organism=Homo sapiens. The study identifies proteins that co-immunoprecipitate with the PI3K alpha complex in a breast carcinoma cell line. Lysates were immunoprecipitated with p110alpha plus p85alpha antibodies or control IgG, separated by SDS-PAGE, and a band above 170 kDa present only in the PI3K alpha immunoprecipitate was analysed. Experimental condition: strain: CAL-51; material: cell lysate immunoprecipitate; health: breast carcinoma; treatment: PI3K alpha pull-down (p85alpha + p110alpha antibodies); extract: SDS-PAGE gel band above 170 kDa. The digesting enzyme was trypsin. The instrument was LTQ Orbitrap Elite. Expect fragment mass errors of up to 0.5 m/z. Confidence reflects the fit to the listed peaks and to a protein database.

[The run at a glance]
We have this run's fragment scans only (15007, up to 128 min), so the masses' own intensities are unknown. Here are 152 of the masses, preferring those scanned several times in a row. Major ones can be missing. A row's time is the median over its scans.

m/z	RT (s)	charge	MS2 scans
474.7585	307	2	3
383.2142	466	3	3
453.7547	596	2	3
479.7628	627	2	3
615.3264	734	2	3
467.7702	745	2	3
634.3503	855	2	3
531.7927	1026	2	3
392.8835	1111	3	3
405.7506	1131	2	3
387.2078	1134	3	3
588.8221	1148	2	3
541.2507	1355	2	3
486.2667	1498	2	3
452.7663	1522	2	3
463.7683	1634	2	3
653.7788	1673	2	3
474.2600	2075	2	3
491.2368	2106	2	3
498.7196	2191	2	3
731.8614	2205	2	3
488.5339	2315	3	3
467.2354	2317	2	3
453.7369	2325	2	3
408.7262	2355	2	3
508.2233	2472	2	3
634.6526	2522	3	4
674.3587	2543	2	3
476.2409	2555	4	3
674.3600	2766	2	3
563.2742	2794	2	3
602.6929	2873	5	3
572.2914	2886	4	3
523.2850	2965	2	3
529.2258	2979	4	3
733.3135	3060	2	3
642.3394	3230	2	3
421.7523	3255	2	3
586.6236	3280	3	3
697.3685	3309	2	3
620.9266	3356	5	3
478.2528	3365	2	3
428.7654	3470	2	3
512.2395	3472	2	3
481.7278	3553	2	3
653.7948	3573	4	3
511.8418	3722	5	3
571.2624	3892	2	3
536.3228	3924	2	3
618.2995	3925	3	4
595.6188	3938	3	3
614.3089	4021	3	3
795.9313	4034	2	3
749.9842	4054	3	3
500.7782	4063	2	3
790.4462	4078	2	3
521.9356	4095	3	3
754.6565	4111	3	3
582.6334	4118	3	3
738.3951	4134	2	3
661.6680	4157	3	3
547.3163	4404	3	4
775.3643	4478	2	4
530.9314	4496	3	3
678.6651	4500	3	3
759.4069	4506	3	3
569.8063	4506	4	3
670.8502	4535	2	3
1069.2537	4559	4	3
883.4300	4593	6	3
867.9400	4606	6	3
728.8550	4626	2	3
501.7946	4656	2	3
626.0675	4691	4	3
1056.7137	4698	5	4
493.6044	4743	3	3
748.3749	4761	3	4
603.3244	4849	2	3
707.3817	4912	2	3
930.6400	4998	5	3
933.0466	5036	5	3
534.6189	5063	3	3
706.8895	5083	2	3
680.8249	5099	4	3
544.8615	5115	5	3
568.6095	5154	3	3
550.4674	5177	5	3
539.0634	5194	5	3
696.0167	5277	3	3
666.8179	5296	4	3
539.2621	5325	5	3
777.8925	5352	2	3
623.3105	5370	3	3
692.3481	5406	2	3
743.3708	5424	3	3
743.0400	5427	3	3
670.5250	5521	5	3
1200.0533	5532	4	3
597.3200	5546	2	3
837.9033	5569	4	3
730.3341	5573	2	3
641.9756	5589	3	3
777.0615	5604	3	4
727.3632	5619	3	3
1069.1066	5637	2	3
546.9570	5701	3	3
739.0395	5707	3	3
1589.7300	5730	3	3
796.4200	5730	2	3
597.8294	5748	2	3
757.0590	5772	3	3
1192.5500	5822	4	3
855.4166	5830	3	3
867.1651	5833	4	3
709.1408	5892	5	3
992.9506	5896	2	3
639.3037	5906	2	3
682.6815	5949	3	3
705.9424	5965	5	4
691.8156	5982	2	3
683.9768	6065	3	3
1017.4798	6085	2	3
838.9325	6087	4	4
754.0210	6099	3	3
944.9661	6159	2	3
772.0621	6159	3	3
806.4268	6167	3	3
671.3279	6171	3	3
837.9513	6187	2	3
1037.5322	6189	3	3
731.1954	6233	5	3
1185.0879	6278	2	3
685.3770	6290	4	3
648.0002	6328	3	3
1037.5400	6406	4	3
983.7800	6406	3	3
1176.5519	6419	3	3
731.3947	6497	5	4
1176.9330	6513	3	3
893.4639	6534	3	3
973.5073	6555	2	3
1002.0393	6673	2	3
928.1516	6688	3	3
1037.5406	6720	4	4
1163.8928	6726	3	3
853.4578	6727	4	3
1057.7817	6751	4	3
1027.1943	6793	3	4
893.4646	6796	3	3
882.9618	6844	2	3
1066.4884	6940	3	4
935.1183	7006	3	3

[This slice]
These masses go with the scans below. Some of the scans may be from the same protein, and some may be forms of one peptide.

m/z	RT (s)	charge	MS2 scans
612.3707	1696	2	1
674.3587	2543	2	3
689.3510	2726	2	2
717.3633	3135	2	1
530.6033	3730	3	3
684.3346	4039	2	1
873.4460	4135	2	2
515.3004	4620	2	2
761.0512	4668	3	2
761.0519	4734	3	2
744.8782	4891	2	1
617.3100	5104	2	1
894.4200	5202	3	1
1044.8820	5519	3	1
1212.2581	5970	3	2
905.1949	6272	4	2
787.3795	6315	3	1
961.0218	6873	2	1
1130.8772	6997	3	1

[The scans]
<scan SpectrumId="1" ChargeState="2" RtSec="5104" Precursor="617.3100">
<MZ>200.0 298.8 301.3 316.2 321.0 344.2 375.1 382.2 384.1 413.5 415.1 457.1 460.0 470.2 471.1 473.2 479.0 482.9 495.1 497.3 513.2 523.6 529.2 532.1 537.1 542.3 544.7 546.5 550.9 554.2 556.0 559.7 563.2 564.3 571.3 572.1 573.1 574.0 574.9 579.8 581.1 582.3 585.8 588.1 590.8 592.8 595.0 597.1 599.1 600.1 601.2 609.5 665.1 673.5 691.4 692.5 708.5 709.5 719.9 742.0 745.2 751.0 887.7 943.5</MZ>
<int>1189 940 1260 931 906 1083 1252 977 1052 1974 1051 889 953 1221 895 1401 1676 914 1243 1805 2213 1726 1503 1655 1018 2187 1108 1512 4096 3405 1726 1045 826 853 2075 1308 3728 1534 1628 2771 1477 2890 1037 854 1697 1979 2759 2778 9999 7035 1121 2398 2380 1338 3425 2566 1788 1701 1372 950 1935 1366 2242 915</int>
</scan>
Likeliest peptide: unidentified

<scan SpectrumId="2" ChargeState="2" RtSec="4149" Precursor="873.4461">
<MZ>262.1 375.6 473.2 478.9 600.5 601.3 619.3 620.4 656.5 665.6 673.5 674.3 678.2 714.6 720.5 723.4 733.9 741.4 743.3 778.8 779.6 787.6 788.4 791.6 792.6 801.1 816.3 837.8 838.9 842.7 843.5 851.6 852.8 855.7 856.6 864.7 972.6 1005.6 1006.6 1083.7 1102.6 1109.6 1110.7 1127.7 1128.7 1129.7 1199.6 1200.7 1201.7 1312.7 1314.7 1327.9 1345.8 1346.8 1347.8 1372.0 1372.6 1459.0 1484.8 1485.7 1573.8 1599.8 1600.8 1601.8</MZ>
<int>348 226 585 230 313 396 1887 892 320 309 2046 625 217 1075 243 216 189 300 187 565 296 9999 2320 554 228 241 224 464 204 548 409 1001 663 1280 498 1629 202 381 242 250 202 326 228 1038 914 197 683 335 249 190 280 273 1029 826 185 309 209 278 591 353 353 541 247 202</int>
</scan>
Likeliest peptide: ATPMPSRPSTTPFIDK (firm, 99%)
Assignments: 262.1 (y_2), 619.3 (y_5), 720.5 (y_6), 1005.6 (y_9), 1345.8 (y_12), 673.5 (y_12++), 1573.8 (y_14), 787.6 (y_14++), 741.4 (b_7), 1127.7 (b_11), 1484.8 (b_14), 1599.8 (b_15), 601.3 (y_5-H2O), 723.4 (b_7-H2O), 1109.6 (b_11-H2O), 864.7 (prec-H2O++), 620.4 (y_5 isotope), 1006.6 (y_9 isotope), 1110.7 (b_11-H2O isotope), 1128.7 (b_11 isotope), 1346.8 (y_12 isotope), 1485.7 (b_14 isotope), 1600.8 (b_15 isotope)

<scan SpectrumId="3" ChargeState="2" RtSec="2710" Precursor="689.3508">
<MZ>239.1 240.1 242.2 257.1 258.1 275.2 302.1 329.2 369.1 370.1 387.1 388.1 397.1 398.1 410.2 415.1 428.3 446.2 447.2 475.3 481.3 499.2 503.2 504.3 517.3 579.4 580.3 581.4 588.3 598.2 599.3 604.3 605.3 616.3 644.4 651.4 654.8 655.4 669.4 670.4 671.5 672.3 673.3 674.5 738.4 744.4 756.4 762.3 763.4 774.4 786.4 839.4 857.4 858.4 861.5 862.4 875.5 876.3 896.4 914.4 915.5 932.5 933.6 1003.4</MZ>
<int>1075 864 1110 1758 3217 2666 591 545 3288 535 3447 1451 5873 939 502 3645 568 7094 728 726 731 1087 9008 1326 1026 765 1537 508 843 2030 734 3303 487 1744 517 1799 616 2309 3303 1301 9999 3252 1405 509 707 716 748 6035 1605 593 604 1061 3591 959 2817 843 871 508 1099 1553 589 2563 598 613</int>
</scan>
Likeliest peptide: TTTAAAVASTGPSSR (firm, 99%)
Assignments: 503.2 (y_5), 604.3 (y_6), 762.3 (y_8), 861.5 (y_9), 1003.4 (y_11), 517.3 (b_6), 616.3 (b_7), 774.4 (b_9), 875.5 (b_10), 744.4 (y_8-H2O), 499.2 (b_6-H2O), 598.2 (b_7-H2O), 669.4 (b_8-H2O), 756.4 (b_9-H2O), 857.4 (b_10-H2O), 446.2 (y_4 or b_5), 588.3 (y_13++ or a_7), 914.4 (b_11-H2O or y_10-H2O), 932.5 (y_10 or b_11), 504.3 (y_5 isotope), 605.3 (y_6 isotope), 670.4 (b_8-H2O isotope), 763.4 (y_8 isotope), 858.4 (b_10-H2O isotope), 862.4 (y_9 isotope), 876.3 (b_10 isotope)

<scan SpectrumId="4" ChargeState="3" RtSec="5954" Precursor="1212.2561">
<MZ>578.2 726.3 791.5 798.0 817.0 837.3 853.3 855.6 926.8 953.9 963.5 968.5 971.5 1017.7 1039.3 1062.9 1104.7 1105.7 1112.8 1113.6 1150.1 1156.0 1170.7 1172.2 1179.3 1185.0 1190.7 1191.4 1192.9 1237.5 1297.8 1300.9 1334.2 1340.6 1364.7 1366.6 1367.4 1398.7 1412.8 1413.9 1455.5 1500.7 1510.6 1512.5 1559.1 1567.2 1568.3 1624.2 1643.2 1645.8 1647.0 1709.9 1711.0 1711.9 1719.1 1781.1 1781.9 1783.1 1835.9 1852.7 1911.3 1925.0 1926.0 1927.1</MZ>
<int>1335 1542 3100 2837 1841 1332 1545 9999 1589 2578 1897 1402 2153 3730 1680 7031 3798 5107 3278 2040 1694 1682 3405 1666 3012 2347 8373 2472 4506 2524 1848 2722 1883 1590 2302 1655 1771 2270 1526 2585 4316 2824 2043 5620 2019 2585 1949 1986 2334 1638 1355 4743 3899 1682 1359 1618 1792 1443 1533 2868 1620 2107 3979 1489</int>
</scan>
Likeliest peptide: GISEDSHLESLQDVGQ[Deamidated]SAAPTFM[Oxidation]ISPETVTGTGKK (tentative, 50%); GISEDSHLESLQ[Deamidated]DVGQSAAPTFM[Oxidation]ISPETVTGTGKK (speculative, 15%); GISEDSHLESLQDVGQSAAPTFM[Oxidation]ISPETVTGTGKK picked at isotope +1 (speculative, 10%)
Assignments for the first candidate: 791.5 (y_8), 1017.7 (y_10), 1104.7 (y_11), 1364.7 (y_13), 1709.9 (y_16), 855.6 (y_16++), 1781.1 (y_17), 926.8 (y_18++), 1112.8 (y_22++), 1334.2 (y_26++), 1398.7 (y_27++), 1455.5 (y_28++), 1567.2 (y_30++), 1156.0 (y_33+++), 726.3 (b_7), 968.5 (b_9), 1510.6 (b_14), 1926.0 (b_19), 963.5 (b_19++), 1300.9 (b_25-H2O++), 1413.9 (b_27-H2O++), 1062.9 (b_21++ or y_21++), 1711.0 (y_16 isotope), 1781.9 (y_17 isotope), 1927.1 (b_19 isotope)

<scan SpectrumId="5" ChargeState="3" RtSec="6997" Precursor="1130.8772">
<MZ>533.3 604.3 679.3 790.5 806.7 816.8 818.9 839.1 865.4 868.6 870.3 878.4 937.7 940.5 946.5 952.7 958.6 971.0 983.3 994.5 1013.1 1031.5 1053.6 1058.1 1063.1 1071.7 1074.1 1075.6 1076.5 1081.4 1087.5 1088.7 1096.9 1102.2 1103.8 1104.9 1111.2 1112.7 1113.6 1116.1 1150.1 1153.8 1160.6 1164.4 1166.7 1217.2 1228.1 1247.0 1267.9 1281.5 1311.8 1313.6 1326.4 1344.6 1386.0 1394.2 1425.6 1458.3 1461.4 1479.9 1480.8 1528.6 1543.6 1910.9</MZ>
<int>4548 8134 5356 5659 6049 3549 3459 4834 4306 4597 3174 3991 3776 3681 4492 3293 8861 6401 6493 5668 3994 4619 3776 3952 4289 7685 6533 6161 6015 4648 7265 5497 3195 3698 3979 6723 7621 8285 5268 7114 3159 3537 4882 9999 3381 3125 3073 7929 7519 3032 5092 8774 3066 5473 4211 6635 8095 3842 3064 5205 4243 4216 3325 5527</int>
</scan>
Likeliest peptide: ATYATSDFTLLELNN[Deamidated]AANPAFNLFWAGWDR (speculative, 35%); ATYATSDFTLLELN[Deamidated]NAANPAFNLFWAGWDR (speculative, 20%); ATYATSDFTLLELNNAAN[Deamidated]PAFNLFWAGWDR (speculative, 15%); ATYATSDFTLLELNNAANPAFNLFWAGWDR picked at isotope +1 (speculative, 15%)
Assignments for the first candidate: 533.3 (y_4), 604.3 (y_5), 790.5 (y_6), 937.7 (y_7), 1164.4 (y_9), 1311.8 (y_10), 1479.9 (y_12), 868.6 (y_15++), 983.3 (y_17++), 1160.6 (y_20++), 1217.2 (y_21++), 1267.9 (y_22++), 1528.6 (y_27++), 958.6 (b_9), 1071.7 (b_10), 1313.6 (b_12), 1394.2 (b_25++), 1458.3 (b_27++), 1480.8 (y_12 isotope)

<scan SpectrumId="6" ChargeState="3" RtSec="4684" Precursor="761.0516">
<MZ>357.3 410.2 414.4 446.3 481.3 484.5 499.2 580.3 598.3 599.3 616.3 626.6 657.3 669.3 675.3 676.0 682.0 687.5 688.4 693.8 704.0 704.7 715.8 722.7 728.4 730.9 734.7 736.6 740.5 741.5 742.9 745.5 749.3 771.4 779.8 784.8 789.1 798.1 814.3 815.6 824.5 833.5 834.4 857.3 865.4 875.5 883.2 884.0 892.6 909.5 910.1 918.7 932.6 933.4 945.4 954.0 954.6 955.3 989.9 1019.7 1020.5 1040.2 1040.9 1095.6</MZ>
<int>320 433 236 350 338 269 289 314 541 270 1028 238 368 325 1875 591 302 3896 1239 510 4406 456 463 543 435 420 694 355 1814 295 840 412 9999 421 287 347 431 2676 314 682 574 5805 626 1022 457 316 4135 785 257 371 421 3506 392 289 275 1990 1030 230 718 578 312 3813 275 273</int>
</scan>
Likeliest peptide: TTTAAAVASTGPSSRS[Phospho]PSTLLPK (tentative, 60%); TTTAAAVASTGPSSRSPS[Phospho]TLLPK (speculative, 15%); TTTAAAVASTGPSS[Phospho]RSPSTLLPK (speculative, 10%)
Assignments for the first candidate: 675.3 (y_12++), 704.0 (y_13++), 798.1 (y_15++), 833.5 (y_16++), 883.2 (y_17++), 918.7 (y_18++), 1040.2 (y_21++), 446.3 (b_5), 616.3 (b_7), 687.5 (b_8), 875.5 (b_10), 749.3 (y_15-H3PO4++), 499.2 (b_6-H2O), 598.3 (b_7-H2O), 857.3 (b_19-H3PO4++ or b_10-H2O), 954.0 (y_19++ or b_20-H2O++), 599.3 (b_7-H2O isotope), 688.4 (b_8 isotope)

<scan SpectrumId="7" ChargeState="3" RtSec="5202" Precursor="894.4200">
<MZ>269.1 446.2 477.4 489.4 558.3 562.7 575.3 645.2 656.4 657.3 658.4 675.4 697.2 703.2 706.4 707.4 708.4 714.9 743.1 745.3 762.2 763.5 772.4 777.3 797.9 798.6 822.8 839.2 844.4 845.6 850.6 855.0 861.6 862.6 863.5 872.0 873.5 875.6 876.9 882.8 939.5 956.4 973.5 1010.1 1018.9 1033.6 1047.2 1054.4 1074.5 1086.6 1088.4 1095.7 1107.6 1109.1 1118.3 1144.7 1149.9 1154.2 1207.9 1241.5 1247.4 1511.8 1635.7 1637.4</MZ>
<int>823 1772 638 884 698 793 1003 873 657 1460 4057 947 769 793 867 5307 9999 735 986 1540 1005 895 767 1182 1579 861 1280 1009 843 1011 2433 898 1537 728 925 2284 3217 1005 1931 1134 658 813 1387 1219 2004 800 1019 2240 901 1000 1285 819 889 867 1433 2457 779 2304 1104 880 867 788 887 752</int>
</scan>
Likeliest peptide: unidentified

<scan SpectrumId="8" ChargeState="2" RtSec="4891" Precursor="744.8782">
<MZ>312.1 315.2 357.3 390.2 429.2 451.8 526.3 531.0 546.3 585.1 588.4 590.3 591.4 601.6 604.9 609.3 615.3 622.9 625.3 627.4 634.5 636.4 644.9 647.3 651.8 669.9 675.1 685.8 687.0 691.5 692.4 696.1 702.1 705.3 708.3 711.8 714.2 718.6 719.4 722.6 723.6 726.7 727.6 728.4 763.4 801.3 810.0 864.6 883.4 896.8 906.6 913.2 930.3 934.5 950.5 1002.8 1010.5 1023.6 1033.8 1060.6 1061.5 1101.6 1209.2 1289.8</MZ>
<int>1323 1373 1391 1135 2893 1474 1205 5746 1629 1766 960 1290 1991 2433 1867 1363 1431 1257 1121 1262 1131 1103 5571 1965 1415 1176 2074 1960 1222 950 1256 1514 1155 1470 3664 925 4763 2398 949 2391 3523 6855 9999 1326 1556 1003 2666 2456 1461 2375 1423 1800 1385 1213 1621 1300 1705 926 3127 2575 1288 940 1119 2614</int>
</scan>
Likeliest peptide: TVLDPVTGDLSDTR (fair, 65%)
Assignments: 591.4 (y_5), 763.4 (y_7), 864.6 (y_8), 1060.6 (y_10), 531.0 (y_10++), 588.4 (y_11++), 644.9 (y_12++), 429.2 (b_4), 526.3 (b_5), 625.3 (b_6), 726.7 (b_7), 708.3 (b_7-H2O), 1061.5 (y_10 isotope)

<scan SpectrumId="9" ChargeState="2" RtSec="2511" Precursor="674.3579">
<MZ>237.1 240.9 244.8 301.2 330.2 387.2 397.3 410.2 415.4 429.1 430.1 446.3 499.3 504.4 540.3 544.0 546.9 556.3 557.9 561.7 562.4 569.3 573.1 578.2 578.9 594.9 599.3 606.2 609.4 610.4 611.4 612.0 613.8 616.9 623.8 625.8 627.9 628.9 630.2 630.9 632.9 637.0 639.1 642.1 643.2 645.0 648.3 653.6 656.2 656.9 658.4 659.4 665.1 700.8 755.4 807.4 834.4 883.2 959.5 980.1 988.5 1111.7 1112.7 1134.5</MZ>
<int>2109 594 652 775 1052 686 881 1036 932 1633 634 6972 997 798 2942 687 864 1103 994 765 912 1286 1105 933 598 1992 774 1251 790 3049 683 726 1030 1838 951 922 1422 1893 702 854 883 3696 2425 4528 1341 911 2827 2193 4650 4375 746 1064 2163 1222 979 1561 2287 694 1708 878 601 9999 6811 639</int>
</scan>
Likeliest peptide: no peptide assigned

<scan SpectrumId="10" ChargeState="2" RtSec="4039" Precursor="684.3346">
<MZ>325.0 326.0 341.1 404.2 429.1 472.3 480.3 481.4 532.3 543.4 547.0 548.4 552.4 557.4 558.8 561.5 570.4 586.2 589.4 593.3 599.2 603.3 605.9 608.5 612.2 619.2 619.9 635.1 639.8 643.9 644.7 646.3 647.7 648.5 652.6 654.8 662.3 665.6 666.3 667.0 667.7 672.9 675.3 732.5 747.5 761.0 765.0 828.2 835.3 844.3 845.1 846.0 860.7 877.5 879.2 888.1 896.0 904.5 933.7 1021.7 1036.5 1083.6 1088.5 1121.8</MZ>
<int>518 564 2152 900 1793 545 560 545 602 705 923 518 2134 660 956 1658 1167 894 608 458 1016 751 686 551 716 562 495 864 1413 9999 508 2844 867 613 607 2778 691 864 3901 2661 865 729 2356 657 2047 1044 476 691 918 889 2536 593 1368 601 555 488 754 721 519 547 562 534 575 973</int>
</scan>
Likeliest peptide: VFTSWTGGGAAASR (firm, 99%)
Assignments: 404.2 (y_4), 532.3 (y_6), 589.4 (y_7), 646.3 (y_8), 747.5 (y_9), 1121.8 (y_12), 561.5 (y_12++), 635.1 (y_13++), 552.4 (y_12-H2O++), 603.3 (b_5-H2O), 1088.5 (b_12-H2O), 593.3 (a_5), 675.3 (prec-H2O++)

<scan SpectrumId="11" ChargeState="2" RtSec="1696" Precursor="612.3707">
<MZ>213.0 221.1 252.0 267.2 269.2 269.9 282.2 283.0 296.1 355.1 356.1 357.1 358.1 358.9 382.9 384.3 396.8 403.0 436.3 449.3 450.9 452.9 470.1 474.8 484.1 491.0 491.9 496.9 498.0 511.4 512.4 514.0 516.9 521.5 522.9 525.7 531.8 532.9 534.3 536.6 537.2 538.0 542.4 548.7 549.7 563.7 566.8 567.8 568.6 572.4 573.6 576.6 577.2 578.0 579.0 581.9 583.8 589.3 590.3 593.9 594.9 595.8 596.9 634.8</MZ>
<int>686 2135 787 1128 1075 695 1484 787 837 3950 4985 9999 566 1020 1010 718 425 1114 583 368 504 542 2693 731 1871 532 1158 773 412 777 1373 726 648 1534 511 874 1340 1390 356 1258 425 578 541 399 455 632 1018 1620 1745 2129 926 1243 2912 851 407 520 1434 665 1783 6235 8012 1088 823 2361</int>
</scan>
Likeliest peptide: TPASQGVILPIK (good, 90%)
Assignments: 470.1 (y_4), 252.0 (b_3-H2O), 357.1 (b_4 or y_3)

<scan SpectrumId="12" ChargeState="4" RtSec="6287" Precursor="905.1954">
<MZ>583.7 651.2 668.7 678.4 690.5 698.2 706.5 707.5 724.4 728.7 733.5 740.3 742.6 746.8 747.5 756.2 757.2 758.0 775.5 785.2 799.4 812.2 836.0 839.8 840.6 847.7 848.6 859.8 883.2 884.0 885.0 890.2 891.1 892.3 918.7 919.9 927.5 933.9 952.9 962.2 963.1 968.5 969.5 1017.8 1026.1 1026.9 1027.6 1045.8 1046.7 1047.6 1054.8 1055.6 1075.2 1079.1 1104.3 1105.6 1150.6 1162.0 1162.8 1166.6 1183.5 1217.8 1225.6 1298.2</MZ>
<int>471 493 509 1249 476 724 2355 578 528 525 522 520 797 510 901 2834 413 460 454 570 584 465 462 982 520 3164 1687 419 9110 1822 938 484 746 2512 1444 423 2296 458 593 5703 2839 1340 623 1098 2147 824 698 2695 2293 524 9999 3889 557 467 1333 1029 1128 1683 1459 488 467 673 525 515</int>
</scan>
Likeliest peptide: GISEDSHLESLQDVGQSAAPTFMISPETVTGTGKK (firm, 99%)
Assignments: 690.5 (y_7), 1017.8 (y_10), 1217.8 (y_12), 847.7 (y_16++), 883.2 (y_17++), 962.2 (y_19++), 1026.1 (y_20++), 1054.8 (y_21++), 1104.3 (y_22++), 1162.0 (y_23++), 968.5 (b_9), 706.5 (b_13++), 756.2 (b_14++), 892.3 (b_17++), 1045.8 (y_21-H2O++), 1150.6 (b_11-H2O), 839.8 (b_8 or b_16-H2O++), 918.7 (y_18++ or b_18-H2O++), 927.5 (b_18++ or y_27+++), 969.5 (b_9 isotope)

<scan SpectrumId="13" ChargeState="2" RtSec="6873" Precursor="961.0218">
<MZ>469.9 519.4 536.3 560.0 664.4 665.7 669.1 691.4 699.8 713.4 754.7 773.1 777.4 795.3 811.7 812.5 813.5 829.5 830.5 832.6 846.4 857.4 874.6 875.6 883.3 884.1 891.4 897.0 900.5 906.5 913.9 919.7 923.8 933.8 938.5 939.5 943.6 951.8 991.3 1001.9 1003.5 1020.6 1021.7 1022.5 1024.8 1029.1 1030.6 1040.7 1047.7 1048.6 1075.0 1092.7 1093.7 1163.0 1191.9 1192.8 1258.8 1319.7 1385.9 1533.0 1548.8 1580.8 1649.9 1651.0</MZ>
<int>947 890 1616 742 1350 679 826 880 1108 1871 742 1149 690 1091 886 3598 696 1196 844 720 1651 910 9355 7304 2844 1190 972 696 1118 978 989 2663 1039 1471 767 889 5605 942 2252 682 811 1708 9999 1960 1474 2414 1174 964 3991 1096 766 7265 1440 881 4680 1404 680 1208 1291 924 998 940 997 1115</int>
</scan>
Likeliest peptide: LGAVFNQVAFPLQYTPR (firm, 99%)
Assignments: 536.3 (y_4), 664.4 (y_5), 777.4 (y_6), 874.6 (y_7), 1021.7 (y_8), 1092.7 (y_9), 1191.9 (y_10), 1319.7 (y_11), 1580.8 (y_13), 829.5 (b_8), 900.5 (b_9), 1047.7 (b_10), 1385.9 (b_13), 1548.8 (b_14), 1649.9 (b_15), 519.4 (y_4-NH3), 713.4 (b_7-NH3), 812.5 (b_8-NH3), 1030.6 (b_10-NH3), 813.5 (b_8-NH3 isotope), 1022.5 (y_8 isotope), 1048.6 (b_10 isotope), 1093.7 (y_9 isotope), 1192.8 (y_10 isotope), 1651.0 (b_15 isotope)

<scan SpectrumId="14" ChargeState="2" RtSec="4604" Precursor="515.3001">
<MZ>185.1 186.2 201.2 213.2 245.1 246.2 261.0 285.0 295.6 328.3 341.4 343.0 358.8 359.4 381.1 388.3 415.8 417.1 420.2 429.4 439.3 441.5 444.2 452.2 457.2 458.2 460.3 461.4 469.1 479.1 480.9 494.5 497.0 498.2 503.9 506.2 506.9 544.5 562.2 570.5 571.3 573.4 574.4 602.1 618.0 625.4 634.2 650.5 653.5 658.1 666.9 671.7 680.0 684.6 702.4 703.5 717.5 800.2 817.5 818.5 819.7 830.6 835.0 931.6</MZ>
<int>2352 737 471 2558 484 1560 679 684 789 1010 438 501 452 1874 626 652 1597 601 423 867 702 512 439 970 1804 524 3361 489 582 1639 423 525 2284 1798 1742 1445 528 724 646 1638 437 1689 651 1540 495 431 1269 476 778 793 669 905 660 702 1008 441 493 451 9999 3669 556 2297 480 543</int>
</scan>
Likeliest peptide: VLDELTLAR (firm, 99%)
Assignments: 246.2 (y_2), 359.4 (y_3), 460.3 (y_4), 573.4 (y_5), 702.4 (y_6), 817.5 (y_7), 213.2 (b_2), 328.3 (b_3), 457.2 (b_4), 570.5 (b_5), 341.4 (y_3-H2O), 439.3 (b_4-H2O), 653.5 (b_6-H2O), 185.1 (a_2), 506.2 (prec-H2O++), 458.2 (b_4 isotope), 461.4 (y_4 isotope), 571.3 (b_5 isotope), 574.4 (y_5 isotope), 703.5 (y_6 isotope), 818.5 (y_7 isotope)

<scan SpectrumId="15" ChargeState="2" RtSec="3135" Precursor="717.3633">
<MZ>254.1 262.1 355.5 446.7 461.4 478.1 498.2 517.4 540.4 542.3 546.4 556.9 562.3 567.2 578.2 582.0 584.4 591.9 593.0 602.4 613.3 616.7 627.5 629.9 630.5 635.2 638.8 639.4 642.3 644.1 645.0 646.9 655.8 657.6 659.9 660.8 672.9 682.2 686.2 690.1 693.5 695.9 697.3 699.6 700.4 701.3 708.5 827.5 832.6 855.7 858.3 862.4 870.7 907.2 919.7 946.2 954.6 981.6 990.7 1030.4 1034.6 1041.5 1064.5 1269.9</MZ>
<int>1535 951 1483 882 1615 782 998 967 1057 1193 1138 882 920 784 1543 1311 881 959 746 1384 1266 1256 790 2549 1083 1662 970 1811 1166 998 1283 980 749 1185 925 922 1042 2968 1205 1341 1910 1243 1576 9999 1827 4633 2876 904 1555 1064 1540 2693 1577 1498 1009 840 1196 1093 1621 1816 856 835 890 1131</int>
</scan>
Likeliest peptide: ASLENSLEETKGR (good, 95%)
Assignments: 461.4 (y_4), 832.6 (y_7), 919.7 (y_8), 517.4 (y_9++), 582.0 (y_10++), 682.2 (y_12++), 602.4 (b_6), 254.1 (b_3-H2O), 584.4 (b_6-H2O), 827.5 (b_8-NH3), 708.5 (prec-H2O++)

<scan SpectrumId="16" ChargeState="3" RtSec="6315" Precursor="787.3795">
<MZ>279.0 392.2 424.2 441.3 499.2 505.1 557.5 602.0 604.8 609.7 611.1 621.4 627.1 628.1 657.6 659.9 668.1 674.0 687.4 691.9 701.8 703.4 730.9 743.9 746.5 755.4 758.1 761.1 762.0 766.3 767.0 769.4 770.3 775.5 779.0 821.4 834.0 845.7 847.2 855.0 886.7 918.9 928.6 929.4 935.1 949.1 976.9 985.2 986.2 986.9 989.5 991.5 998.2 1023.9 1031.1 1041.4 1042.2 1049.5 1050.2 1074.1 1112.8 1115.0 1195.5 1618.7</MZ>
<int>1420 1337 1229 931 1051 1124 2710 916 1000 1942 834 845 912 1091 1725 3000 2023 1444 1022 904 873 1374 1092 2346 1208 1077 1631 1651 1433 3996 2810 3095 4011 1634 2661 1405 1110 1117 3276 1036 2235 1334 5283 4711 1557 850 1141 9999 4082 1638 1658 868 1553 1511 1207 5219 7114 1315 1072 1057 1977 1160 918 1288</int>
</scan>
Likeliest peptide: MM[Oxidation]ILYC[Carbamidomethyl]TLLASAQSEAEKER (fair, 80%); M[Oxidation]MILYC[Carbamidomethyl]TLLASAQSEAEKER (speculative, 20%)
Assignments for the first candidate: 761.1 (y_6), 659.9 (y_12++), 767.0 (y_14++), 847.2 (y_15++), 928.6 (y_16++), 985.2 (y_17++), 1041.4 (y_18++), 1115.0 (y_19++), 279.0 (b_2), 392.2 (b_3), 505.1 (b_4), 668.1 (b_5), 1042.2 (b_8), 657.6 (b_11++), 604.8 (b_10-H2O++)

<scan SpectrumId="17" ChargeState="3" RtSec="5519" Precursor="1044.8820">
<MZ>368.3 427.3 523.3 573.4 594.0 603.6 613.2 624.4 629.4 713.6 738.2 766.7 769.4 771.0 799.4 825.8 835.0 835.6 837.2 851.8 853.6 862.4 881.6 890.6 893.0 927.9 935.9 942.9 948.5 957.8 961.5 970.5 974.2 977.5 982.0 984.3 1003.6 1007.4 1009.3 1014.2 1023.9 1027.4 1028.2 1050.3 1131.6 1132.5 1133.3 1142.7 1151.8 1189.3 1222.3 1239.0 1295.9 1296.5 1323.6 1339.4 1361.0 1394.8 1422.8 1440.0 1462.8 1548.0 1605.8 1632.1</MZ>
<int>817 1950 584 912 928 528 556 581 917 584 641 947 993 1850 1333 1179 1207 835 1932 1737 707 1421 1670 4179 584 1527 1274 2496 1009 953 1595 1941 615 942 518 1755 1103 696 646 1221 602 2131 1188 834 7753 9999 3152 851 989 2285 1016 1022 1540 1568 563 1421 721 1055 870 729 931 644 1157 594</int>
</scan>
Likeliest peptide: unassigned

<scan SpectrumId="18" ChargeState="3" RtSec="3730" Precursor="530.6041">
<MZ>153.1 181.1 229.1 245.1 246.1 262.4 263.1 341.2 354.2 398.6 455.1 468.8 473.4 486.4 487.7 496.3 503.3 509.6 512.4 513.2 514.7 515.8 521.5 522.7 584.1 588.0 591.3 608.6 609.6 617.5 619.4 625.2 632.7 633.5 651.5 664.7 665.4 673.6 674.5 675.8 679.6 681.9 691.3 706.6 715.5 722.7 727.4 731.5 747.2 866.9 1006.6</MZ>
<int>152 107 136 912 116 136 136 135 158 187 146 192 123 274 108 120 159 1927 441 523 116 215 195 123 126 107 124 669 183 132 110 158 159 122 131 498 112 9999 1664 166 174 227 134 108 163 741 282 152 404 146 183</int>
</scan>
Likeliest peptide: PM[Oxidation]PSRPSTTPFIDK (firm, 99%)
Assignments: 673.6 (y_12++), 747.2 (y_13++), 245.1 (b_2), 486.4 (b_9++), 608.6 (b_11++), 722.7 (b_13++)

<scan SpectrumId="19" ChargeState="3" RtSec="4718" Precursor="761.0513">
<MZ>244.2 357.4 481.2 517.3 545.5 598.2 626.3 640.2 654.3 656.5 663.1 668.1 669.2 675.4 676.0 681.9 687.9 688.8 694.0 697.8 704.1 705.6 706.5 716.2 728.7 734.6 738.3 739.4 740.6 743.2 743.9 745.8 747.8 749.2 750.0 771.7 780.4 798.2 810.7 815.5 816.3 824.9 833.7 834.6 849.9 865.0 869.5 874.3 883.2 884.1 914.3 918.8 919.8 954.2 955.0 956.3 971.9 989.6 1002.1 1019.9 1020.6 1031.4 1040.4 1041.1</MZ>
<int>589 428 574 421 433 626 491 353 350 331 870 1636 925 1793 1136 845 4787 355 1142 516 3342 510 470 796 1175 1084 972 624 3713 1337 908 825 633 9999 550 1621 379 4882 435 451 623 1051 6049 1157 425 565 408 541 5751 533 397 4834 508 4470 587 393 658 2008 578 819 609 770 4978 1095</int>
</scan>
Likeliest peptide: TTTAAAVASTGPSSRS[Phospho]PSTLLPK (tentative, 45%); TTTAAAVASTGPSSRSPS[Phospho]TLLPK (speculative, 30%); TTTAAAVASTGPSS[Phospho]RSPSTLLPK (speculative, 10%); TTTAAAVASTGPS[Phospho]SRSPSTLLPK (speculative, 5%)
Assignments for the first candidate: 244.2 (y_2), 357.4 (y_3), 675.4 (y_12++), 704.1 (y_13++), 798.2 (y_15++), 833.7 (y_16++), 883.2 (y_17++), 918.8 (y_18++), 954.2 (y_19++), 989.6 (y_20++), 1040.4 (y_21++), 694.0 (y_21+++), 517.3 (b_6), 1019.9 (b_21++), 738.3 (y_7-NH3), 705.6 (y_14-H3PO4++), 749.2 (y_15-H3PO4++), 869.5 (y_18-H3PO4++), 745.8 (y_14-NH3++ or y_14-H2O++), 728.7 (prec-H3PO4+++)

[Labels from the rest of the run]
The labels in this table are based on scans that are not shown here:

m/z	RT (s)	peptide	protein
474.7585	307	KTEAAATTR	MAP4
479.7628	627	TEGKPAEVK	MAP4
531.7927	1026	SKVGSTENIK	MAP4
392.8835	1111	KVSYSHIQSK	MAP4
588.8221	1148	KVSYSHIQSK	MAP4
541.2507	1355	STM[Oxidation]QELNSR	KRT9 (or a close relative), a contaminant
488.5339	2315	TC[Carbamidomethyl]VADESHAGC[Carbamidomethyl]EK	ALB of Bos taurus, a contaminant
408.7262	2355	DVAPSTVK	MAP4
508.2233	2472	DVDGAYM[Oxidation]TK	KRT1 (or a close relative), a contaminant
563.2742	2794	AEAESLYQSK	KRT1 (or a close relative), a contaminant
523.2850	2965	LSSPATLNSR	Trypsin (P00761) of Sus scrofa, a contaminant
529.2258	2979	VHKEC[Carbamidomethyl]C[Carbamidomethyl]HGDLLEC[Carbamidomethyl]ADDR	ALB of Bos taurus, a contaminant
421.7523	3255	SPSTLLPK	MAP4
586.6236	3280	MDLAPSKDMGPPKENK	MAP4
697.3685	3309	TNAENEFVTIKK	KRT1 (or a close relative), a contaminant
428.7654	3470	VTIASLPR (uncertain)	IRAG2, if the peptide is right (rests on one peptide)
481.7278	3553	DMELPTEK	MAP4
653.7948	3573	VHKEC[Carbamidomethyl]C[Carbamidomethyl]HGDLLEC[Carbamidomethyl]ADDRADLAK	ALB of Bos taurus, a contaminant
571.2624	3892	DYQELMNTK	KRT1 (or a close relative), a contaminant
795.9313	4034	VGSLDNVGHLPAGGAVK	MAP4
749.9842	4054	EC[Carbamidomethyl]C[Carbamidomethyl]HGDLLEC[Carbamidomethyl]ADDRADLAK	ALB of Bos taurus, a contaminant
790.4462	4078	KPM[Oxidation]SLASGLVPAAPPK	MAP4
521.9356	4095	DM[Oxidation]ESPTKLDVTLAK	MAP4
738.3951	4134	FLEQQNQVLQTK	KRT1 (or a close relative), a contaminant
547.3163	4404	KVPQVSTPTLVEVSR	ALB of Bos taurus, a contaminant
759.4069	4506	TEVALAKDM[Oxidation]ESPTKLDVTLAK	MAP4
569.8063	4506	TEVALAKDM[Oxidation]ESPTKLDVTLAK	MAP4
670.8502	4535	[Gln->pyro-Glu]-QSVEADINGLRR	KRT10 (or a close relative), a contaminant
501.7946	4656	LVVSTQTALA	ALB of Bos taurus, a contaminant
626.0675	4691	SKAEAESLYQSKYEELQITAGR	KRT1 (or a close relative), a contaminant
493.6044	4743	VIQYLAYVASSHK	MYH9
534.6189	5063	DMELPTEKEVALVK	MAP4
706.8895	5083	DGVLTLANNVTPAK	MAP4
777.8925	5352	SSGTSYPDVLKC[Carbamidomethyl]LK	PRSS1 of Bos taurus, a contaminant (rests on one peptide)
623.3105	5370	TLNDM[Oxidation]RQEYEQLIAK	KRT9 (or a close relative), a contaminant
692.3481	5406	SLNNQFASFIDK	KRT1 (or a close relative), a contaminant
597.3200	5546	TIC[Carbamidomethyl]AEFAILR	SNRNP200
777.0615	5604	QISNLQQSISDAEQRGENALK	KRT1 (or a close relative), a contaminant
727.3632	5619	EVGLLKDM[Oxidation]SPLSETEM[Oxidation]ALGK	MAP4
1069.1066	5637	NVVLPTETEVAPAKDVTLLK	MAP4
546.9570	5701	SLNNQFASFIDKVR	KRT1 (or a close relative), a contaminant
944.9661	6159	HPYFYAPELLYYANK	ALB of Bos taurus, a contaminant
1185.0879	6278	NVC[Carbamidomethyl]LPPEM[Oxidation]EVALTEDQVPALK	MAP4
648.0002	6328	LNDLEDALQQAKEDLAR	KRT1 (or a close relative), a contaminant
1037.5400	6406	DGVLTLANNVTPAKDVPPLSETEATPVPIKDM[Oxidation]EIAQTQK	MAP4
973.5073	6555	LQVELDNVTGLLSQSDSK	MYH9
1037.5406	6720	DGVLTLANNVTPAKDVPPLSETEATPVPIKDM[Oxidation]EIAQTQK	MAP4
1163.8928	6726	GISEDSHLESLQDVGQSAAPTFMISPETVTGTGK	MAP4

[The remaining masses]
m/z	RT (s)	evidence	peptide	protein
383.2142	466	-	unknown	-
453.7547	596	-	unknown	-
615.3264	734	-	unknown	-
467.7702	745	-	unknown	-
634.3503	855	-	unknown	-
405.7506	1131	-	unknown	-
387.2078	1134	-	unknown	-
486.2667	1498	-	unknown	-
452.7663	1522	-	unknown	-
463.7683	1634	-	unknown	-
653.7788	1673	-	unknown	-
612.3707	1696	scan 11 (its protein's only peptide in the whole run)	TPASQGVILPIK	CER1 (rests on one peptide)
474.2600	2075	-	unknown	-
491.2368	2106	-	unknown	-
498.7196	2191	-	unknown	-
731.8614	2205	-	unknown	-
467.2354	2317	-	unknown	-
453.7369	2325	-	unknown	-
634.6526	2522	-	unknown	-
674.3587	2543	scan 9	unknown	-
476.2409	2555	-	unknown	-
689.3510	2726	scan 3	TTTAAAVASTGPSSR	MAP4
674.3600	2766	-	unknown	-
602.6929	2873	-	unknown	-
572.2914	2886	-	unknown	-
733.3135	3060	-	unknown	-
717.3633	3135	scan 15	ASLENSLEETKGR	KRT16 (or a close relative), a contaminant
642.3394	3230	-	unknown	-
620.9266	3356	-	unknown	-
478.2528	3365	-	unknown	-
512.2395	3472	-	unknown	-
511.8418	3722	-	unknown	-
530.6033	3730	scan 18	PM[Oxidation]PSRPSTTPFIDK	MAP4
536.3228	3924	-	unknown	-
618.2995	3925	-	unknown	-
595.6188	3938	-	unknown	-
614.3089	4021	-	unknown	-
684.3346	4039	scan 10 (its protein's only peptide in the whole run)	VFTSWTGGGAAASR	Protease 1 (P15636) of Achromobacter lyticus, a contaminant (rests on one peptide)
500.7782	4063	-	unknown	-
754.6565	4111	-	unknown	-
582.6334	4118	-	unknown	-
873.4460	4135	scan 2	ATPMPSRPSTTPFIDK	MAP4
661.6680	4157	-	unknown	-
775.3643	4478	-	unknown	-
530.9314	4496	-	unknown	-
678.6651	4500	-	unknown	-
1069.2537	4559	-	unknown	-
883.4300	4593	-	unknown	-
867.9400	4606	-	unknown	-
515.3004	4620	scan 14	VLDELTLAR	KRT16 (or a close relative), a contaminant
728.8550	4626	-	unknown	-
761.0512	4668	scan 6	TTTAAAVASTGPSSRS[Phospho]PSTLLPK (site uncertain)	MAP4
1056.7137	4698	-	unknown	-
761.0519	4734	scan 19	TTTAAAVASTGPSSRS[Phospho]PSTLLPK (site uncertain)	MAP4
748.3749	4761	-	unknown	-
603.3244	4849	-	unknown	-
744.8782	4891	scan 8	TVLDPVTGDLSDTR (uncertain)	SF3B3, if the peptide is right
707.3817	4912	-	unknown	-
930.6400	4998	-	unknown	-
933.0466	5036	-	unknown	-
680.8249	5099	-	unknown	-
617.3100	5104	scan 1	unknown	-
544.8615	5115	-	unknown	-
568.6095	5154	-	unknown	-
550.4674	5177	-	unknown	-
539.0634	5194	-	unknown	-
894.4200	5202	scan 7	unknown	-
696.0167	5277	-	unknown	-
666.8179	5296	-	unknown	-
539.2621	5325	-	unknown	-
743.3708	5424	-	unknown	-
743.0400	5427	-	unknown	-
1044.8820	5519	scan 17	unknown	-
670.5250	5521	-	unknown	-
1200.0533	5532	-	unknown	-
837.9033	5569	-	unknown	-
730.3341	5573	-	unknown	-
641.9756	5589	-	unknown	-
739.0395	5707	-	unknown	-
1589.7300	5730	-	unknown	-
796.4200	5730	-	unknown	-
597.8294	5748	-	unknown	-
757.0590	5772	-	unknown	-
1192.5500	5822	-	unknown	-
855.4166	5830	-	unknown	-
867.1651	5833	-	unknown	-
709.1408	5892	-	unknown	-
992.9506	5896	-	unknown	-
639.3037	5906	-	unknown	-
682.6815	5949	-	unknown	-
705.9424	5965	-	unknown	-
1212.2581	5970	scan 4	GISEDSHLESLQDVGQ[Deamidated]SAAPTFM[Oxidation]ISPETVTGTGKK (uncertain)	MAP4, if the peptide is right
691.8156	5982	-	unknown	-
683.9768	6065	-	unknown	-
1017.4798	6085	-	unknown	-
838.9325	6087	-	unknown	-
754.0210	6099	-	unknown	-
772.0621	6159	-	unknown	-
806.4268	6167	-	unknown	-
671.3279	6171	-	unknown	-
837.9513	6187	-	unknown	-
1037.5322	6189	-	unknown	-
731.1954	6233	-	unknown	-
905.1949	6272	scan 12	GISEDSHLESLQDVGQSAAPTFMISPETVTGTGKK	MAP4
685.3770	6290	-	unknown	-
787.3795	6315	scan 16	MM[Oxidation]ILYC[Carbamidomethyl]TLLASAQSEAEKER (site uncertain)	SNRNP200
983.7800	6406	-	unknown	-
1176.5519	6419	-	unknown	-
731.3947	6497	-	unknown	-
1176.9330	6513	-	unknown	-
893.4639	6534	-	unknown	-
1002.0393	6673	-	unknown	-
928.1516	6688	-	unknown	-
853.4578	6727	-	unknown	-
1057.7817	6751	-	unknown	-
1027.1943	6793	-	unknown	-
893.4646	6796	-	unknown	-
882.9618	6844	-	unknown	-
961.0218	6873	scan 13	LGAVFNQVAFPLQYTPR	SF3B3
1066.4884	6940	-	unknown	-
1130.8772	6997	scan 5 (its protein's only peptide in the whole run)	ATYATSDFTLLELNN[Deamidated]AANPAFNLFWAGWDR (modification uncertain)	Protease 1 (P15636) of Achromobacter lyticus, a contaminant (rests on one peptide)
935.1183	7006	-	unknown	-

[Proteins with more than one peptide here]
- Scans 2, 3, 6, 12, 18 and 19: 5 peptides of Microtubule-associated protein 4 (MAP4, P27816). These scans cover residues 600-634, 810-832 and 891-906 of its 1152 residues. Scan 4 may belong here too.
- Scans 5 and 10: 2 peptides of Protease 1 (P15636, Achromobacter lyticus), a common contaminant. These scans cover residues 312-341 and 435-448 of its 653 residues.
- Scans 14 and 15: 2 peptides of Keratin, type I cytoskeletal 16 (KRT16, P08779), a common contaminant. These scans cover residues 226-234 and 355-367 of its 473 residues. Each could also come from a close relative.